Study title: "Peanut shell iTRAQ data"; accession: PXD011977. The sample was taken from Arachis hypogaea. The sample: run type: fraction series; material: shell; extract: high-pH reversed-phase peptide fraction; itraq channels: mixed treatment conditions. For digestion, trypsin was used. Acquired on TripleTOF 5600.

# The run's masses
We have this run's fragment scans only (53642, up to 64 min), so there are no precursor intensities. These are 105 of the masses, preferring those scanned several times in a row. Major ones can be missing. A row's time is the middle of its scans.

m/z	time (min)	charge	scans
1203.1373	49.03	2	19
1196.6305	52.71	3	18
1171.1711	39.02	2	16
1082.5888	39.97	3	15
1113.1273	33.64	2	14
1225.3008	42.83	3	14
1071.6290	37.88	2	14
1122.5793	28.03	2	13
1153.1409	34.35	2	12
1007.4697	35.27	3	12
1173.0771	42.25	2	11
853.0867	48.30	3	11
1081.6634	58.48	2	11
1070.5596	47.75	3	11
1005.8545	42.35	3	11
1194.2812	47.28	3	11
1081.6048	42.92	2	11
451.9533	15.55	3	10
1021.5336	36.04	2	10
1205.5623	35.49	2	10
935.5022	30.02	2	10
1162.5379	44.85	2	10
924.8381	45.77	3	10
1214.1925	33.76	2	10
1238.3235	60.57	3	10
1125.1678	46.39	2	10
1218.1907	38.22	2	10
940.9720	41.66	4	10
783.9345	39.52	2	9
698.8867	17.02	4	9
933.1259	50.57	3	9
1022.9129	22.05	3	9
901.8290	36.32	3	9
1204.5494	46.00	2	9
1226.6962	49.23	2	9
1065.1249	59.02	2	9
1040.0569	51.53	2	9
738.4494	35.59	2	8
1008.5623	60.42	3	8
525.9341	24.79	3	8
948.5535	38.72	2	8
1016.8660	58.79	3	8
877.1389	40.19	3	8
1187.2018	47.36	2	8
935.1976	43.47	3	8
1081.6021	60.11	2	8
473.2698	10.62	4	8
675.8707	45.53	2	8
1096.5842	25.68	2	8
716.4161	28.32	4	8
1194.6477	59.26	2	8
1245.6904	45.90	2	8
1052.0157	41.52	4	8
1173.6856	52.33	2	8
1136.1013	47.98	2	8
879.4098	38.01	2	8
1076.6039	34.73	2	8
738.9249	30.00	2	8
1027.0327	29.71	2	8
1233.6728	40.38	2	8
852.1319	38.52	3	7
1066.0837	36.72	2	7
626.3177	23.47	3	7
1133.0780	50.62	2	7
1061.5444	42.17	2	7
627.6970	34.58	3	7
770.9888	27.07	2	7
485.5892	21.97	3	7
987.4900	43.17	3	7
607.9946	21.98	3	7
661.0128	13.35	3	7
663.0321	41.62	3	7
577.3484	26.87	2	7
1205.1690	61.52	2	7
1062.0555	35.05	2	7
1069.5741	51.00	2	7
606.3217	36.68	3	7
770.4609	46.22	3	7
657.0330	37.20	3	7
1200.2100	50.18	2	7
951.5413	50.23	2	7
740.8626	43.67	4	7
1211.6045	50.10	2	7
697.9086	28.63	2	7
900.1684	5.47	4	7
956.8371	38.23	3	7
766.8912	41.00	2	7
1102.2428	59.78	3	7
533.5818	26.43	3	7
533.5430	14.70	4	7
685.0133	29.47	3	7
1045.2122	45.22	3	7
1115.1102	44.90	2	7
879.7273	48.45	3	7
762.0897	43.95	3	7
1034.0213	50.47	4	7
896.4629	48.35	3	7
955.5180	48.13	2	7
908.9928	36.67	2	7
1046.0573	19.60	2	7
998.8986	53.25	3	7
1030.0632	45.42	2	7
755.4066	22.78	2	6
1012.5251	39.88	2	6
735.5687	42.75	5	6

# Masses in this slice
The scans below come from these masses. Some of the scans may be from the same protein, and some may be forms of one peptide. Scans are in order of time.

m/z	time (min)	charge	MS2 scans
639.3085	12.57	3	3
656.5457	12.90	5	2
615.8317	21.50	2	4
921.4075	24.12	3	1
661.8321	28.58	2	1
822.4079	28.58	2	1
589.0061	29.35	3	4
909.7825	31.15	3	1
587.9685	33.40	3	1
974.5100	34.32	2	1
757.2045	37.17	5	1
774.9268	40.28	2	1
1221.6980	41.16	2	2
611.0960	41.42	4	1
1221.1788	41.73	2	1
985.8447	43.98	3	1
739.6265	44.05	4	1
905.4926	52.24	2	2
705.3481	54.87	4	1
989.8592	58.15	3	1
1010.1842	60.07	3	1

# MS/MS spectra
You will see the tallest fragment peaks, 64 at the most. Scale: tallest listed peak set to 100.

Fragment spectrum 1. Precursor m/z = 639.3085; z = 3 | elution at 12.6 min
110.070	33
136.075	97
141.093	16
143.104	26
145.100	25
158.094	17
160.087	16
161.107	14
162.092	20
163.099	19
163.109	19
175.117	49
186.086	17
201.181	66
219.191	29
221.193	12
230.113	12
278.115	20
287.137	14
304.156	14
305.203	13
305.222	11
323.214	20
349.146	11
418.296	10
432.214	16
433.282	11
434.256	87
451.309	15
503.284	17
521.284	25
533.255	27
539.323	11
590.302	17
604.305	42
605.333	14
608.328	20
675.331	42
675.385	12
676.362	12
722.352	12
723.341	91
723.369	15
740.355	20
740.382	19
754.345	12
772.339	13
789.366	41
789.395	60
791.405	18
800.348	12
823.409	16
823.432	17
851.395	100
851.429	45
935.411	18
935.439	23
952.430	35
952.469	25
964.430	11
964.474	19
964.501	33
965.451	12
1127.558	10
Identified fragments: immonium Y = 136.075, y1-17 = 158.094, y1 = 175.117, NA internal = 186.086, TQ internal = 230.113, y2-17 = 287.137, y2 = 304.156, YNA internal = 349.146, y3 = 432.214, b1 = 434.256, b2-18 = 503.284, b2 = 521.284, y4 = 533.255, b3-18 = 590.302, y5 = 604.305, b3 = 608.328, y6 = 675.331, b4 = 723.341, y7-17 = 772.339, y7 = 789.395, a5 = 823.409, b5 = 851.395, y8-17 = 935.411, y8 = 952.430, b6 = 964.501, b7 = 1127.558
Suggested sequence: [iTRAQ8plex]-ESSDQLYNAATQER
Estimated confidence: very high, 99%
Other candidates: n/a

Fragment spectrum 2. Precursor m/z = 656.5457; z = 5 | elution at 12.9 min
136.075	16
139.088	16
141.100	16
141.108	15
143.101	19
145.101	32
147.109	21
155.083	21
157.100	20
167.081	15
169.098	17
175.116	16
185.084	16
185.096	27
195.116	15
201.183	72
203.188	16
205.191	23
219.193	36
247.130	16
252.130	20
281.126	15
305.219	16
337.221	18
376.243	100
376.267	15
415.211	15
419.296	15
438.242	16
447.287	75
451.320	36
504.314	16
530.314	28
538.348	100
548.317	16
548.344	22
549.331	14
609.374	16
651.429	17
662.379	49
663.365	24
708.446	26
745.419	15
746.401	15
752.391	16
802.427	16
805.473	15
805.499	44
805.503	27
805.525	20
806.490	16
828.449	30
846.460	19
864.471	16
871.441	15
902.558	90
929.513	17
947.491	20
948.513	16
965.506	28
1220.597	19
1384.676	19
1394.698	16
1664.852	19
Identified fragments: immonium Y = 136.075, PA-28 internal = 141.100, PA internal = 169.098, b1 = 376.243, a2 = 419.296, PRPS internal = 438.242, b2 = 447.287, y1 = 451.320, b3-18 = 530.314, y2 = 538.348, b3 = 548.344, y3 = 651.429, b4 = 662.379, y4 = 708.446, b5-18 = 745.419, b5-17 = 746.401, y5 = 805.503, b6-18 = 846.460, b6 = 864.471, y6 = 902.558, y16(2+) = 948.513, b7 = 965.506
Suggested sequence: [iTRAQ8plex]-AATNTTTPASYPRPSPPSTSSPPGISK[iTRAQ8plex]
Estimated confidence: very high, 99%
Other candidates: n/a

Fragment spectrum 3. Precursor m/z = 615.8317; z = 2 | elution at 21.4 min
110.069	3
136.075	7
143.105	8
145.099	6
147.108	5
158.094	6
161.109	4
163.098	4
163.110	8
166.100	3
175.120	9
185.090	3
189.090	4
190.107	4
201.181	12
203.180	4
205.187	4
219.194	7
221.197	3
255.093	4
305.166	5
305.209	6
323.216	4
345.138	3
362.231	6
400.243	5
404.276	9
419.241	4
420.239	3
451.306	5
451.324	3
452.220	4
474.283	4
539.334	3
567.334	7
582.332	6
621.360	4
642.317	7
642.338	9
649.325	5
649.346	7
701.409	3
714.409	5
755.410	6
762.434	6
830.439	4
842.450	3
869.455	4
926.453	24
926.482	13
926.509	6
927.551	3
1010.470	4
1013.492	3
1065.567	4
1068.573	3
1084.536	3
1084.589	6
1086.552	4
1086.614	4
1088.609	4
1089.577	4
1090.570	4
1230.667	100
Identified fragments: y1-17 = 158.094, y1 = 175.120, y2-17 = 305.166, b1 = 362.231, y4 = 582.332, b4 = 649.346, b5 = 762.434, y7 = 869.455
Suggested sequence: [iTRAQ8plex]-GSAEIFFR
Estimated confidence: high, 90%
Other candidates: n/a

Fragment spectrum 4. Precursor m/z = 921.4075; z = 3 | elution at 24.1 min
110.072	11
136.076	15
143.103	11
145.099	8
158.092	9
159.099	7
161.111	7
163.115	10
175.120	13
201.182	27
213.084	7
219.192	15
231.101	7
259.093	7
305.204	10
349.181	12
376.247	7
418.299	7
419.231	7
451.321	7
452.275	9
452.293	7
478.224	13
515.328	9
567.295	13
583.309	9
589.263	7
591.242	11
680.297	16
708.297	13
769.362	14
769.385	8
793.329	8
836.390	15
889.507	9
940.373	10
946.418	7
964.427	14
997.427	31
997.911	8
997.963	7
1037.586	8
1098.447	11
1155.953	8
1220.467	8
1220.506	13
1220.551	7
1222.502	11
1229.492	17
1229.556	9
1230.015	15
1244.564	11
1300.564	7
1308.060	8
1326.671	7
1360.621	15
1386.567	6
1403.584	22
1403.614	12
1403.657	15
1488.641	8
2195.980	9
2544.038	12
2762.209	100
Identified fragments: immonium Y = 136.076, y1-17 = 158.092, y1 = 175.120, y4-17(2+) = 231.101, y3 = 349.181, b1 = 452.275, y4 = 478.224, b2 = 567.295, y5-18 = 589.263, b9(2+) = 680.297, b4 = 769.362, y7 = 836.390, y8-18 = 946.418, y8 = 964.427, y16(2+) = 997.427, y18(2+) = 1098.447, y19(2+) = 1155.953, b8 = 1244.564, y11-17 = 1386.567, y11 = 1403.614, b10 = 1488.641, precursor = 2762.209
Suggested sequence: [iTRAQ8plex]-FDSDGRFDDEYFQQTEESSR
Estimated confidence: very high, 99%
Other candidates: n/a

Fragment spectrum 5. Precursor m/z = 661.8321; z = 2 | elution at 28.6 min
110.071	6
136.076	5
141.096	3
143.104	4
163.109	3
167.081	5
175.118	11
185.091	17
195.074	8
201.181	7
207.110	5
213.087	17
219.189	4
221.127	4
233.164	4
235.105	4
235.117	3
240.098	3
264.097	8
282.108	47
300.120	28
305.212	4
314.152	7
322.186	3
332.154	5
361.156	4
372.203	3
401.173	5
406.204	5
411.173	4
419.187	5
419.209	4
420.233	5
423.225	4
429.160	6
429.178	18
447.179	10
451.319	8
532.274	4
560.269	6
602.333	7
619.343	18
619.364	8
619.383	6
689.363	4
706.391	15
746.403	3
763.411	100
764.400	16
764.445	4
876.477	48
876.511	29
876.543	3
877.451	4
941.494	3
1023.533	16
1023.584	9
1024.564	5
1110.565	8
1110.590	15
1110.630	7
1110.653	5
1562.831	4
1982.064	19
Identified fragments: y1 = 175.118, a2 = 185.091, b2-18 = 195.074, SF-28 internal = 207.110, b2 = 213.087, SF internal = 235.105, b3-18 = 282.108, b3 = 300.120, y2 = 322.186, y3-17 = 406.204, b4-18 = 429.178, b4 = 447.179, a5 = 532.274, b5 = 560.269, y5-17 = 602.333, y5 = 619.364, y6-17 = 689.363, y6 = 706.391, y7 = 763.411, y8 = 876.477, y10 = 1110.590
Suggested sequence: DPSFIGSPVTFR
Estimated confidence: very high, 99%
Other candidates: n/a

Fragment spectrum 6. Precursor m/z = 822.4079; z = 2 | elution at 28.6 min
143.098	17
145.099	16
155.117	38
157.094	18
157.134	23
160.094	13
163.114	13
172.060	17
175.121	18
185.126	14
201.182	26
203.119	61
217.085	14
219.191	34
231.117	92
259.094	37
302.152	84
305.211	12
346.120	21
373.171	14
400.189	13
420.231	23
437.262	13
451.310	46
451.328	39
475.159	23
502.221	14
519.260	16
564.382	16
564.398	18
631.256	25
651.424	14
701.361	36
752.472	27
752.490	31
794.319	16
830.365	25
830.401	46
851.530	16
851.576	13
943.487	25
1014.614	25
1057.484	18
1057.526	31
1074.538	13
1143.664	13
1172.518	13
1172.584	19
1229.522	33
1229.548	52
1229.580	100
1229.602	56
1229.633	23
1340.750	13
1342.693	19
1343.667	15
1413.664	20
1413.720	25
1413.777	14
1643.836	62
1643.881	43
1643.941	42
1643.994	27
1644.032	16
Identified fragments: y1 = 175.121, a2 = 203.119, b2 = 231.117, b3 = 302.152, y3-17 = 420.231, y5 = 701.361, y6 = 830.401, y7 = 943.487, y8 = 1057.526, y10 = 1229.580, y12 = 1413.720
Suggested sequence: VMAIGDNIETYYVR
Estimated confidence: very high, 99%
Other candidates: n/a

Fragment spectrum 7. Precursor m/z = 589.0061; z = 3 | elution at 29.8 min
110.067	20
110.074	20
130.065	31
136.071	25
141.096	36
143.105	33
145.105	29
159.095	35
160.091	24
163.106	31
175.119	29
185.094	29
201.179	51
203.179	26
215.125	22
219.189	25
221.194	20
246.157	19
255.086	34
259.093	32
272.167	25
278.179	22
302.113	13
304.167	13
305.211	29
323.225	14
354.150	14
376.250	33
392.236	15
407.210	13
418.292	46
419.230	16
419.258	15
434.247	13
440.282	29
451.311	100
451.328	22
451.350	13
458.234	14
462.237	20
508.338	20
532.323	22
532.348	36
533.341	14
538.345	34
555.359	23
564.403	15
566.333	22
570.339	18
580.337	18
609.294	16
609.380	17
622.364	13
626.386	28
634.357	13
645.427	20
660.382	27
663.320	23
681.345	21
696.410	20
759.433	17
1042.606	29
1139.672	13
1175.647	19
Identified fragments: immonium H = 110.074, immonium W = 159.095, y1 = 175.119, b2(2+) = 278.179, tag ion = 305.211, b1 = 418.292, b2 = 555.359, y10(2+) = 570.339, b3 = 626.386, y5 = 660.382, y9 = 1042.606, y10 = 1139.672
Suggested sequence: [iTRAQ8plex]-IHAPPSVVWSIVR
Estimated confidence: very high, 99%
Other candidates: n/a

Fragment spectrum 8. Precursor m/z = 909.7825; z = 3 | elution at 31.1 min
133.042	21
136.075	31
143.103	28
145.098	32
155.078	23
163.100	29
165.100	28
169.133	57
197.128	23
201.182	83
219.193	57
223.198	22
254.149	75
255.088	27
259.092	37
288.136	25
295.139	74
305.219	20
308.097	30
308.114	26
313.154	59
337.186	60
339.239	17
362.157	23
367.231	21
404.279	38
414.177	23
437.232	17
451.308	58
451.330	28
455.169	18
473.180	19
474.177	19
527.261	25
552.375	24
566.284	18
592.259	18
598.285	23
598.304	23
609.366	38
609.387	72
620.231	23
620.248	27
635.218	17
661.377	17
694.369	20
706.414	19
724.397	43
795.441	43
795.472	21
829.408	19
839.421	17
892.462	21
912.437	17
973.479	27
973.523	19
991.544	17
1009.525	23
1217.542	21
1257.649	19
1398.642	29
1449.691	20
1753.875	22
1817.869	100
Identified fragments: immonium C(cam) = 133.042, b4-18 = 474.177, y3 = 609.387, b5 = 620.248, y6-18 = 892.462, y7-18 = 991.544, b11 = 1217.542, y9 = 1257.649, b17 = 1817.869
Suggested sequence: FC[Carbamidomethyl]PSQPGVIC[Carbamidomethyl]APVGTFVDADGTK[iTRAQ8plex]
Estimated confidence: high, 90%
Other candidates: n/a

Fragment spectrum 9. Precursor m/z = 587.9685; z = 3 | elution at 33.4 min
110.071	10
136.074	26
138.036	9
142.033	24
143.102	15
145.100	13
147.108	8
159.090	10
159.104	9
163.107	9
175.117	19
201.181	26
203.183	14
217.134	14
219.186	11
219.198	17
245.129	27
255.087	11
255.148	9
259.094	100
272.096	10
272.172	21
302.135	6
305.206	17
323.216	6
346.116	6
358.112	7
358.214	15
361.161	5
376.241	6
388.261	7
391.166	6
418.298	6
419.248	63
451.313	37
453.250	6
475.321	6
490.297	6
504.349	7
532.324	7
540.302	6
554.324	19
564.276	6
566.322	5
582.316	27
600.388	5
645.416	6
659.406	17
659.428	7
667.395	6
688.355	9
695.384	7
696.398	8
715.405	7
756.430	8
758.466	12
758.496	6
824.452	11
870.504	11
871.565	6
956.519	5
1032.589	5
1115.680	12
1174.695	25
Identified fragments: immonium Y = 136.074, y1 = 175.117, y2-17 = 255.148, y2 = 272.172, b1 = 419.248, a2 = 554.324, y4 = 564.276, b2 = 582.316, a3 = 667.395, b4 = 824.452
Suggested sequence: [iTRAQ8plex]-NYLEFNLYEPR
Estimated confidence: very high, 99%
Other candidates: n/a

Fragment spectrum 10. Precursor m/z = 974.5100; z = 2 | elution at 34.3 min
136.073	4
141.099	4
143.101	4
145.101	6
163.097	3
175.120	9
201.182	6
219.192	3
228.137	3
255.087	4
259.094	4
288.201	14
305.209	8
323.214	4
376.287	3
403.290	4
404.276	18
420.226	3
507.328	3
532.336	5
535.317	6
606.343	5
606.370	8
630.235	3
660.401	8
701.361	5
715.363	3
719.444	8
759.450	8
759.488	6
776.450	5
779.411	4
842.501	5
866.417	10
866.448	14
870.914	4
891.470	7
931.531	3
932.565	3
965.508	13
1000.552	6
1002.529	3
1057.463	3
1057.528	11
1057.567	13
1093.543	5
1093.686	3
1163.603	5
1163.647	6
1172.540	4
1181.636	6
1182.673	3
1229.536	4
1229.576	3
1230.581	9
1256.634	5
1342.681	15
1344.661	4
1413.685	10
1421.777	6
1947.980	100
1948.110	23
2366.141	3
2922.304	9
Compared with scan 6, the neutral mass is about 304.20 Da heavier. The peaks in common include that scan's y1, y5, y8 and y10. Moved by the same mass: scan 6's b2 to 535.317, b3 to 606.370.
Identified fragments: immonium Y = 136.073, y1 = 175.120, tag ion = 305.209, a1 = 376.287, b1 = 404.276, y3-17 = 420.226, a2 = 507.328, b2 = 535.317, b3 = 606.370, y5 = 701.361, b4 = 719.444, b5 = 776.450, precursor-18(2+) = 965.508, y8 = 1057.528, y9 = 1172.540, y10 = 1229.576, y11 = 1342.681, y12 = 1413.685
Suggested sequence: [iTRAQ8plex]-VMAIGDNIETYYVR
Estimated confidence: very high, 99%
Other candidates: n/a

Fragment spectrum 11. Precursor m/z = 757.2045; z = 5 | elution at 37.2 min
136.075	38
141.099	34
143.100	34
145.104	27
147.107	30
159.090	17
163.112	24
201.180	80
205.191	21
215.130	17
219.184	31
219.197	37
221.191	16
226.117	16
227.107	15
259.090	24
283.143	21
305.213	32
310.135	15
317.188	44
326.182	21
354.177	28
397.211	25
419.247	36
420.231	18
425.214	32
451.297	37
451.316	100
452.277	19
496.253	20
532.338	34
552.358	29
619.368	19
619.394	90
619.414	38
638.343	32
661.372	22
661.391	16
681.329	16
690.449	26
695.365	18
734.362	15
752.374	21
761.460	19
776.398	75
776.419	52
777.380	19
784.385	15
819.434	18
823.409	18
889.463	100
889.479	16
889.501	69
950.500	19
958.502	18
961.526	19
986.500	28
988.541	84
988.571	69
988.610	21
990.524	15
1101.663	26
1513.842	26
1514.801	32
Identified fragments: PAGG internal = 283.143, tag ion = 305.213, y1 = 451.316, b2 = 532.338, y3 = 619.414, b3 = 661.391, y4 = 690.449, b4 = 776.419, b5 = 889.501, b6 = 988.571, b7 = 1101.663
Suggested sequence: [iTRAQ8plex]-NIEDLVLNAGSGGGGAVAVAAPAGGAAAGGAAEAAPAK[iTRAQ8plex]
Estimated confidence: low, 60%
Other candidates: anything else, low, 40%

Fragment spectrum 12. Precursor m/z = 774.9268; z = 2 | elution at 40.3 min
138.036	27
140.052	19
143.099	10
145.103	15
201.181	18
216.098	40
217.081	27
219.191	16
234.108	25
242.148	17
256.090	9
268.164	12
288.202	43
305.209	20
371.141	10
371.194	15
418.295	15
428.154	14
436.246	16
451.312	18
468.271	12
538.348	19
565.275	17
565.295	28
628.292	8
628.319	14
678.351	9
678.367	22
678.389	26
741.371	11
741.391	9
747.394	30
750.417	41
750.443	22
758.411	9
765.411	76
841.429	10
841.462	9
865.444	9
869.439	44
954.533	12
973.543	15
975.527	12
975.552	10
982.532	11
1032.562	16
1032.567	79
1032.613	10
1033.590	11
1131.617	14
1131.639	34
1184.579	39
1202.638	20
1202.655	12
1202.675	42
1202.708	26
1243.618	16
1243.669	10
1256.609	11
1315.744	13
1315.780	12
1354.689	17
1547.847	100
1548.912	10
Identified fragments: y2-18 = 216.098, y2-17 = 217.081, y2 = 234.108, PLG internal = 268.164, b1 = 436.246, b2 = 565.295, b3 = 678.389, b4-18 = 747.394, b4 = 765.411, b6 = 975.552, b7 = 1032.567, b8 = 1131.639, b9 = 1202.675, b10 = 1315.744
Suggested sequence: [iTRAQ8plex]-MEISPLGVAIQS
Estimated confidence: very high, 99%
Other candidates: n/a

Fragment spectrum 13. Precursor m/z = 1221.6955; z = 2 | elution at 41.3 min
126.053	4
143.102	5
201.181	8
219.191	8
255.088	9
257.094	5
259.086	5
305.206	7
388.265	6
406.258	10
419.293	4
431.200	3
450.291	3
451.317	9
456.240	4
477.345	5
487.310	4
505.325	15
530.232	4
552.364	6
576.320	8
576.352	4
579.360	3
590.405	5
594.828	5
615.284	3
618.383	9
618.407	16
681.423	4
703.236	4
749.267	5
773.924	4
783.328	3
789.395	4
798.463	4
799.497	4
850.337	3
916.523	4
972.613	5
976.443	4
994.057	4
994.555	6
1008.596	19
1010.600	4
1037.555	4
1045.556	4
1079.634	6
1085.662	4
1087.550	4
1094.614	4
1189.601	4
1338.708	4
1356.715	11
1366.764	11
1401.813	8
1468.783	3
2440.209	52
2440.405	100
Identified fragments: b1 = 406.258, y1 = 451.317, b2-18 = 487.310, b2 = 505.325, y2 = 552.364, b3 = 618.407, b7 = 972.613, y7 = 1094.614, y9-18 = 1338.708, y9 = 1356.715
Suggested sequence: [iTRAQ8plex]-TVLPGSILYVEGNLETK[iTRAQ8plex] as its M+1 isotope
Estimated confidence: very high, 98%
Other candidates: n/a

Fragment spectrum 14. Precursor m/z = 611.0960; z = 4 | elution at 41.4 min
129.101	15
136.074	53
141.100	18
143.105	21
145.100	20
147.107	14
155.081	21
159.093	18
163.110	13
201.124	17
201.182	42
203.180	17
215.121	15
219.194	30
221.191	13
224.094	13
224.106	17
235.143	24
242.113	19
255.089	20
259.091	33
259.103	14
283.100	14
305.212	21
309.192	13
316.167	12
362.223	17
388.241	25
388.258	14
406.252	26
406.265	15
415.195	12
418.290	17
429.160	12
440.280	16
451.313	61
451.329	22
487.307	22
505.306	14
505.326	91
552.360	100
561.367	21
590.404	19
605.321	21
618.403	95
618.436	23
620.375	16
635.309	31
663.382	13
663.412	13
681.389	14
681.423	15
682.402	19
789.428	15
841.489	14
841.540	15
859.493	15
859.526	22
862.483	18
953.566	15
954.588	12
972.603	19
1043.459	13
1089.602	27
Identified fragments: immonium Y = 136.074, PGS internal = 242.113, tag ion = 305.212, b1 = 406.265, y1 = 451.313, b2-18 = 487.307, b2 = 505.326, y2 = 552.360, a3 = 590.404, b3 = 618.403, y3-18 = 663.382, b6-18 = 841.489, b6 = 859.526, b7-18 = 954.588, b7 = 972.603
Suggested sequence: [iTRAQ8plex]-TVLPGSILYVEGNLETK[iTRAQ8plex]
Estimated confidence: high, 90%
Other candidates: n/a

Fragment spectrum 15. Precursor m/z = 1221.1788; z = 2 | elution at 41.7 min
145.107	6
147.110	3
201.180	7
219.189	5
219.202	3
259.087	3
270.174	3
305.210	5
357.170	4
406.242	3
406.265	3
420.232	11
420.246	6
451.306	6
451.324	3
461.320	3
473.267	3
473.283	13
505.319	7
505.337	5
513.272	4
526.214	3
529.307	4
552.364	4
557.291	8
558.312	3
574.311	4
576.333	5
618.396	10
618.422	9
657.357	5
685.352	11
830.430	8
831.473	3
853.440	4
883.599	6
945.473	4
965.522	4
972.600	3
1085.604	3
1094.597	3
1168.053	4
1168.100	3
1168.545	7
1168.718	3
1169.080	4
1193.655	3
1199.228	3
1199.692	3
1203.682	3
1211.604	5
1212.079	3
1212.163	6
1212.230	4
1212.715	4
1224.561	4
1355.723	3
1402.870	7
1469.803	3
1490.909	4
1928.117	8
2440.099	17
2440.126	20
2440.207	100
Same neutral mass as scan 14, in a different charge state and at about the same time. Shared peaks include scan 14's b1, b2, b7, y1 and y2.
Identified fragments: tag ion = 305.210, b1 = 406.265, y1 = 451.324, b2 = 505.337, y2 = 552.364, b3 = 618.422, b7 = 972.600, y7 = 1094.597, y8 = 1193.655, precursor-17(2+) = 1212.715, y10 = 1469.803
Suggested sequence: [iTRAQ8plex]-TVLPGSILYVEGNLETK[iTRAQ8plex]
Estimated confidence: high, 90%
Other candidates: n/a

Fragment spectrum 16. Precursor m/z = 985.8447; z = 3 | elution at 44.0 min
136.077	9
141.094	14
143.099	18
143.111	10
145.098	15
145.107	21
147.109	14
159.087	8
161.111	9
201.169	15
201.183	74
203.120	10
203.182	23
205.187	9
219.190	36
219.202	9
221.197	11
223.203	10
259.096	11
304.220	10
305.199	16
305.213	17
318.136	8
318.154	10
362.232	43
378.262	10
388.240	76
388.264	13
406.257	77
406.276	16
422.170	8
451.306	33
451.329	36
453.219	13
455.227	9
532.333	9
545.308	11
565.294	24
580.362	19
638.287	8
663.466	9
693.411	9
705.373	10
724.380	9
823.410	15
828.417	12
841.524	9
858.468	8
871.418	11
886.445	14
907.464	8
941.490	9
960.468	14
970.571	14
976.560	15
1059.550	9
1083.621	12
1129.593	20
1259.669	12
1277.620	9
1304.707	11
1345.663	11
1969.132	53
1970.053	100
Identified fragments: immonium Y = 136.077, tag ion = 305.213, y6 = 823.410, b4 = 828.417, b5 = 941.490, y7 = 960.468, y8 = 1059.550
Suggested sequence: [iTRAQ8plex]-HQEELVTSPSLEEIVHYDLWAR
Estimated confidence: low, 60%
Other candidates: anything else, low, 40%

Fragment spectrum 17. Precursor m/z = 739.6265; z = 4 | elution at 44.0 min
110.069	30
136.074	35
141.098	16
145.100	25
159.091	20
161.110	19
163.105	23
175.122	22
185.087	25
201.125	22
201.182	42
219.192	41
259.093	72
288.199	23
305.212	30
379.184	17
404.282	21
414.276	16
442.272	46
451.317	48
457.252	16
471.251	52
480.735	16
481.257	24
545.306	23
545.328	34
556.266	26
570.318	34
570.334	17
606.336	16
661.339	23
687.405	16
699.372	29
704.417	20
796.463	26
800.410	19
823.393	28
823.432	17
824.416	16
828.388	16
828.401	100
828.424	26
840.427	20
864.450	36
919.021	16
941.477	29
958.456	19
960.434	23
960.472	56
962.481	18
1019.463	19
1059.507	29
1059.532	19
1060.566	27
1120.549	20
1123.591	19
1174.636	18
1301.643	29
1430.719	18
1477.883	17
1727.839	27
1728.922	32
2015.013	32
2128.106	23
Identified fragments: immonium H = 110.069, immonium Y = 136.074, immonium W = 159.091, y1 = 175.122, tag ion = 305.212, a1 = 414.276, b1 = 442.272, b5(2+) = 471.251, y7(2+) = 480.735, y4 = 545.328, PSLEE internal = 556.266, b2 = 570.334, b3 = 699.372, y6 = 823.393, b4 = 828.424, y14(2+) = 864.450, y7 = 960.472, y8 = 1059.532, y19-17(2+) = 1120.549, b7-18 = 1123.591, y10 = 1301.643, y11 = 1430.719, y17 = 2015.013, y18 = 2128.106
Suggested sequence: [iTRAQ8plex]-HQEELVTSPSLEEIVHYDLWAR
Estimated confidence: very high, 99%
Other candidates: n/a

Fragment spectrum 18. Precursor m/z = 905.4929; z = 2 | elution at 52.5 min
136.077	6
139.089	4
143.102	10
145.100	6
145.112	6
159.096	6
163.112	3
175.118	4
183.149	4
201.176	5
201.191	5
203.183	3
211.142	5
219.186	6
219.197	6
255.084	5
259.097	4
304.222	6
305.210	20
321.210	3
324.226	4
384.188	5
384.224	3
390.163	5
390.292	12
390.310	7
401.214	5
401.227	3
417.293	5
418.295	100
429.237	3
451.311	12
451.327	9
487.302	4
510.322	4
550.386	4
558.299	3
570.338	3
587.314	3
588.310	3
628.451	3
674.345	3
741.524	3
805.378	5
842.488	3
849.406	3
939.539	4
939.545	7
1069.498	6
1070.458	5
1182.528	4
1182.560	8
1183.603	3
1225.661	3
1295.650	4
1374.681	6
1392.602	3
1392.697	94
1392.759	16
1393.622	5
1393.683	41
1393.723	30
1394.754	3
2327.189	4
Identified fragments: immonium Y = 136.077, y1 = 175.118, tag ion = 305.210, PIL internal = 324.226, y3-17 = 384.188, y3 = 401.214, b1 = 418.295, b4 = 741.524, y6 = 805.378, y8 = 1069.498, y9 = 1182.560, y10 = 1295.650, y11-18 = 1374.681, y11 = 1392.697
Suggested sequence: [iTRAQ8plex]-LPILYTMSWPER
Estimated confidence: very high, 99%
Other candidates: n/a

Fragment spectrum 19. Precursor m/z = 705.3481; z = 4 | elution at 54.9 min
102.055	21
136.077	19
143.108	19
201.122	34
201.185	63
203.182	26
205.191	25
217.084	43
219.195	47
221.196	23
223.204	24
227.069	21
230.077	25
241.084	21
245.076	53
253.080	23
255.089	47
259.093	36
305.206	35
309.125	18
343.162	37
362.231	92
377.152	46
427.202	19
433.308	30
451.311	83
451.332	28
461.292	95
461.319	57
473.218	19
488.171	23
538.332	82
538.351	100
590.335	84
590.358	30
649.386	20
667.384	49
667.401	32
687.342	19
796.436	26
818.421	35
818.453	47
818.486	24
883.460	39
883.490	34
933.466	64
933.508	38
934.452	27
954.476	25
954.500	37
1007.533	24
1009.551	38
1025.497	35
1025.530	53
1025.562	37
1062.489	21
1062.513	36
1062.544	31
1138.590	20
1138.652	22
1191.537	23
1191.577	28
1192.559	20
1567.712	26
Identified fragments: immonium E = 102.055, NDL internal = 343.162, b1 = 362.231, a2 = 433.308, y1 = 451.311, b2 = 461.292, y2 = 538.351, b3 = 590.335, y3-18 = 649.386, y3 = 667.401, y4 = 796.436, b5 = 818.453, y5 = 883.460, b6 = 933.466, y14-18(2+) = 934.452, y6 = 954.500, y7-18 = 1007.533, y7 = 1025.530, b7 = 1062.513, b8 = 1191.577, b11 = 1567.712
Suggested sequence: [iTRAQ8plex]-GVEDIDEEFNDLIAASEESK[iTRAQ8plex]
Estimated confidence: very high, 99%
Other candidates: n/a

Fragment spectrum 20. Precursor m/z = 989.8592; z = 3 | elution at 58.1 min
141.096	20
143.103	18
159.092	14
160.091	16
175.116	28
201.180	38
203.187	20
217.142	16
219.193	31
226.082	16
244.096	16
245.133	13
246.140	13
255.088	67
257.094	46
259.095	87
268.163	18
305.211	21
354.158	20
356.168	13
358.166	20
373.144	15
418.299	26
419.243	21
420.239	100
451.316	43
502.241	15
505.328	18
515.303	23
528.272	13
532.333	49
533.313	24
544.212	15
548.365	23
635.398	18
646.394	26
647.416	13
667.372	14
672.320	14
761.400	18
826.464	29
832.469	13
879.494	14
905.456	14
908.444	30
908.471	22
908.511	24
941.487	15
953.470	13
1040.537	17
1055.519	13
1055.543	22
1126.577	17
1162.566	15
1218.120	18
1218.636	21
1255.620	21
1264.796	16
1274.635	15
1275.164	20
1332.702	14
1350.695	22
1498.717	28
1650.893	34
Identified fragments: immonium W = 159.092, y1 = 175.116, tag ion = 305.211, b1 = 420.239, a2 = 505.328, y4-17 = 515.303, y4 = 532.333, y6 = 826.464, y7 = 941.487, y8 = 1040.537, y21(2+) = 1218.120, b19(2+) = 1218.636, y11-18 = 1332.702, y11 = 1350.695, y14 = 1650.893
Suggested sequence: [iTRAQ8plex]-DIIWGIGEESGRPNVVDFFPFLR
Estimated confidence: high, 90%
Other candidates: n/a

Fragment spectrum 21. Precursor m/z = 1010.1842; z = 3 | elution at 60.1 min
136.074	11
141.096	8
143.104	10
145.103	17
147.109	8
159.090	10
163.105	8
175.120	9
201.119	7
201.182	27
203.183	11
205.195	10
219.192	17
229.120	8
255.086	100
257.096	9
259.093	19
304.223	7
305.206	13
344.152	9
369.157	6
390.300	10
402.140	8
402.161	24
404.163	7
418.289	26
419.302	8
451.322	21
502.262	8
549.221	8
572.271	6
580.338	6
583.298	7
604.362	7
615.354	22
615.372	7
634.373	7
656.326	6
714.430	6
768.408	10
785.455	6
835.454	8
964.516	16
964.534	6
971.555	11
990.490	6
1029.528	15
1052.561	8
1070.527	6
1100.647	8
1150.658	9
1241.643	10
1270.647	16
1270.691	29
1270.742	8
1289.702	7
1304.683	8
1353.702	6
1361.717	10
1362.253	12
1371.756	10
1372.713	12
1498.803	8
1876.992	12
Identified fragments: immonium Y = 136.074, immonium W = 159.090, y1 = 175.120, y5 = 615.372, b3 = 768.408, b5 = 964.516, y13-17 = 1498.803
Suggested sequence: [iTRAQ8plex]-WYNPVWFSEIIPTTPYDPMVLR
Estimated confidence: low, 60%
Other candidates: anything else, low, 40%

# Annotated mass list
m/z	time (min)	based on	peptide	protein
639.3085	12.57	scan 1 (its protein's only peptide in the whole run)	[iTRAQ8plex]-ESSDQLYNAATQER	AAA+ ATPase domain-containing protein (A0A444ZZQ0) (rests on one peptide)
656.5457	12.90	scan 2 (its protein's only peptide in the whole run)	[iTRAQ8plex]-AATNTTTPASYPRPSPPSTSSPPGISK[iTRAQ8plex]	NADH:ubiquinone oxidoreductase-like 20kDa subunit domain-containing protein (A0A444YVR7) (rests on one peptide)
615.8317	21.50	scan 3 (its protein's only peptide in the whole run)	[iTRAQ8plex]-GSAEIFFR	MHD domain-containing protein (A0A445CGF4) (rests on one peptide)
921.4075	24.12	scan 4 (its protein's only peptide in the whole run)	[iTRAQ8plex]-FDSDGRFDDEYFQQTEESSR	t-SNARE coiled-coil homology domain-containing protein (A0A445CIZ1) (rests on one peptide)
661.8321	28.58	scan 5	DPSFIGSPVTFR	Uncharacterized protein (A0A445D4P4)
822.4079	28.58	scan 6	VMAIGDNIETYYVR	Uncharacterized protein (A0A445D4P4)
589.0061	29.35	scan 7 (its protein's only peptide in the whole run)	[iTRAQ8plex]-IHAPPSVVWSIVR	Abscisic acid receptor (A0A444WVQ5) (rests on one peptide)
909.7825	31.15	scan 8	FC[Carbamidomethyl]PSQPGVIC[Carbamidomethyl]APVGTFVDADGTK[iTRAQ8plex]	a variant or close relative of Uncharacterized protein (A0A445D4P4)
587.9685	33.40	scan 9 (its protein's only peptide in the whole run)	[iTRAQ8plex]-NYLEFNLYEPR	C2 NT-type domain-containing protein (A0A444YSU6) (rests on one peptide)
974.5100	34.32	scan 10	[iTRAQ8plex]-VMAIGDNIETYYVR	Uncharacterized protein (A0A445D4P4)
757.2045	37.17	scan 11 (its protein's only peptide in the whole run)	[iTRAQ8plex]-NIEDLVLNAGSGGGGAVAVAAPAGGAAAGGAAEAAPAK[iTRAQ8plex] (uncertain)	60S acidic ribosomal protein (A0A445B6A4), if the peptide is right (rests on one peptide)
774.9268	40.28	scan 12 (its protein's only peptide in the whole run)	[iTRAQ8plex]-MEISPLGVAIQS	asparagine synthase (glutamine-hydrolyzing) (A0A445EVY7) (rests on one peptide)
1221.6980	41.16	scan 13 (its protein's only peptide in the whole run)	[iTRAQ8plex]-TVLPGSILYVEGNLETK[iTRAQ8plex] as its M+1 isotope	Single-stranded DNA-binding protein (A0A445A1U9) (rests on one peptide)
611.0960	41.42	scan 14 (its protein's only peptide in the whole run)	[iTRAQ8plex]-TVLPGSILYVEGNLETK[iTRAQ8plex]	Single-stranded DNA-binding protein (A0A445A1U9) (rests on one peptide)
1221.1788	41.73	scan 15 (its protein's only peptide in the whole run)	[iTRAQ8plex]-TVLPGSILYVEGNLETK[iTRAQ8plex]	Single-stranded DNA-binding protein (A0A445A1U9) (rests on one peptide)
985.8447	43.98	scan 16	[iTRAQ8plex]-HQEELVTSPSLEEIVHYDLWAR (uncertain)	1-deoxy-D-xylulose-5-phosphate reductoisomerase (A0A445EQ23), if the peptide is right
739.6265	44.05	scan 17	[iTRAQ8plex]-HQEELVTSPSLEEIVHYDLWAR	1-deoxy-D-xylulose-5-phosphate reductoisomerase (A0A445EQ23)
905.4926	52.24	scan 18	[iTRAQ8plex]-LPILYTMSWPER	1-deoxy-D-xylulose-5-phosphate reductoisomerase (A0A445EQ23)
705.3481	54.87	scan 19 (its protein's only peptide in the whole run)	[iTRAQ8plex]-GVEDIDEEFNDLIAASEESK[iTRAQ8plex]	Major facilitator superfamily (MFS) profile domain-containing protein (A0A444ZMD8) (rests on one peptide)
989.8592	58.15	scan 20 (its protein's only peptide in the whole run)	[iTRAQ8plex]-DIIWGIGEESGRPNVVDFFPFLR	Cytochrome P450 (A0A445E9I3) (rests on one peptide)
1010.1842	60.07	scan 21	[iTRAQ8plex]-WYNPVWFSEIIPTTPYDPMVLR (uncertain)	Asparagine synthetase [glutamine-hydrolyzing] (A0A445AMV9), if the peptide is right

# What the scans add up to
- Scans 5, 6, 8 and 10: 3 peptides of Uncharacterized protein (Ahy_A05g023646, A0A445D4P4) or of its close relatives.
- Scans 17 and 18: 2 peptides of 1-deoxy-D-xylulose-5-phosphate reductoisomerase (Ahy_A01g001970, A0A445EQ23). These scans cover residues 343-354 and 435-456 of its 473 residues. Scan 16 may belong here too.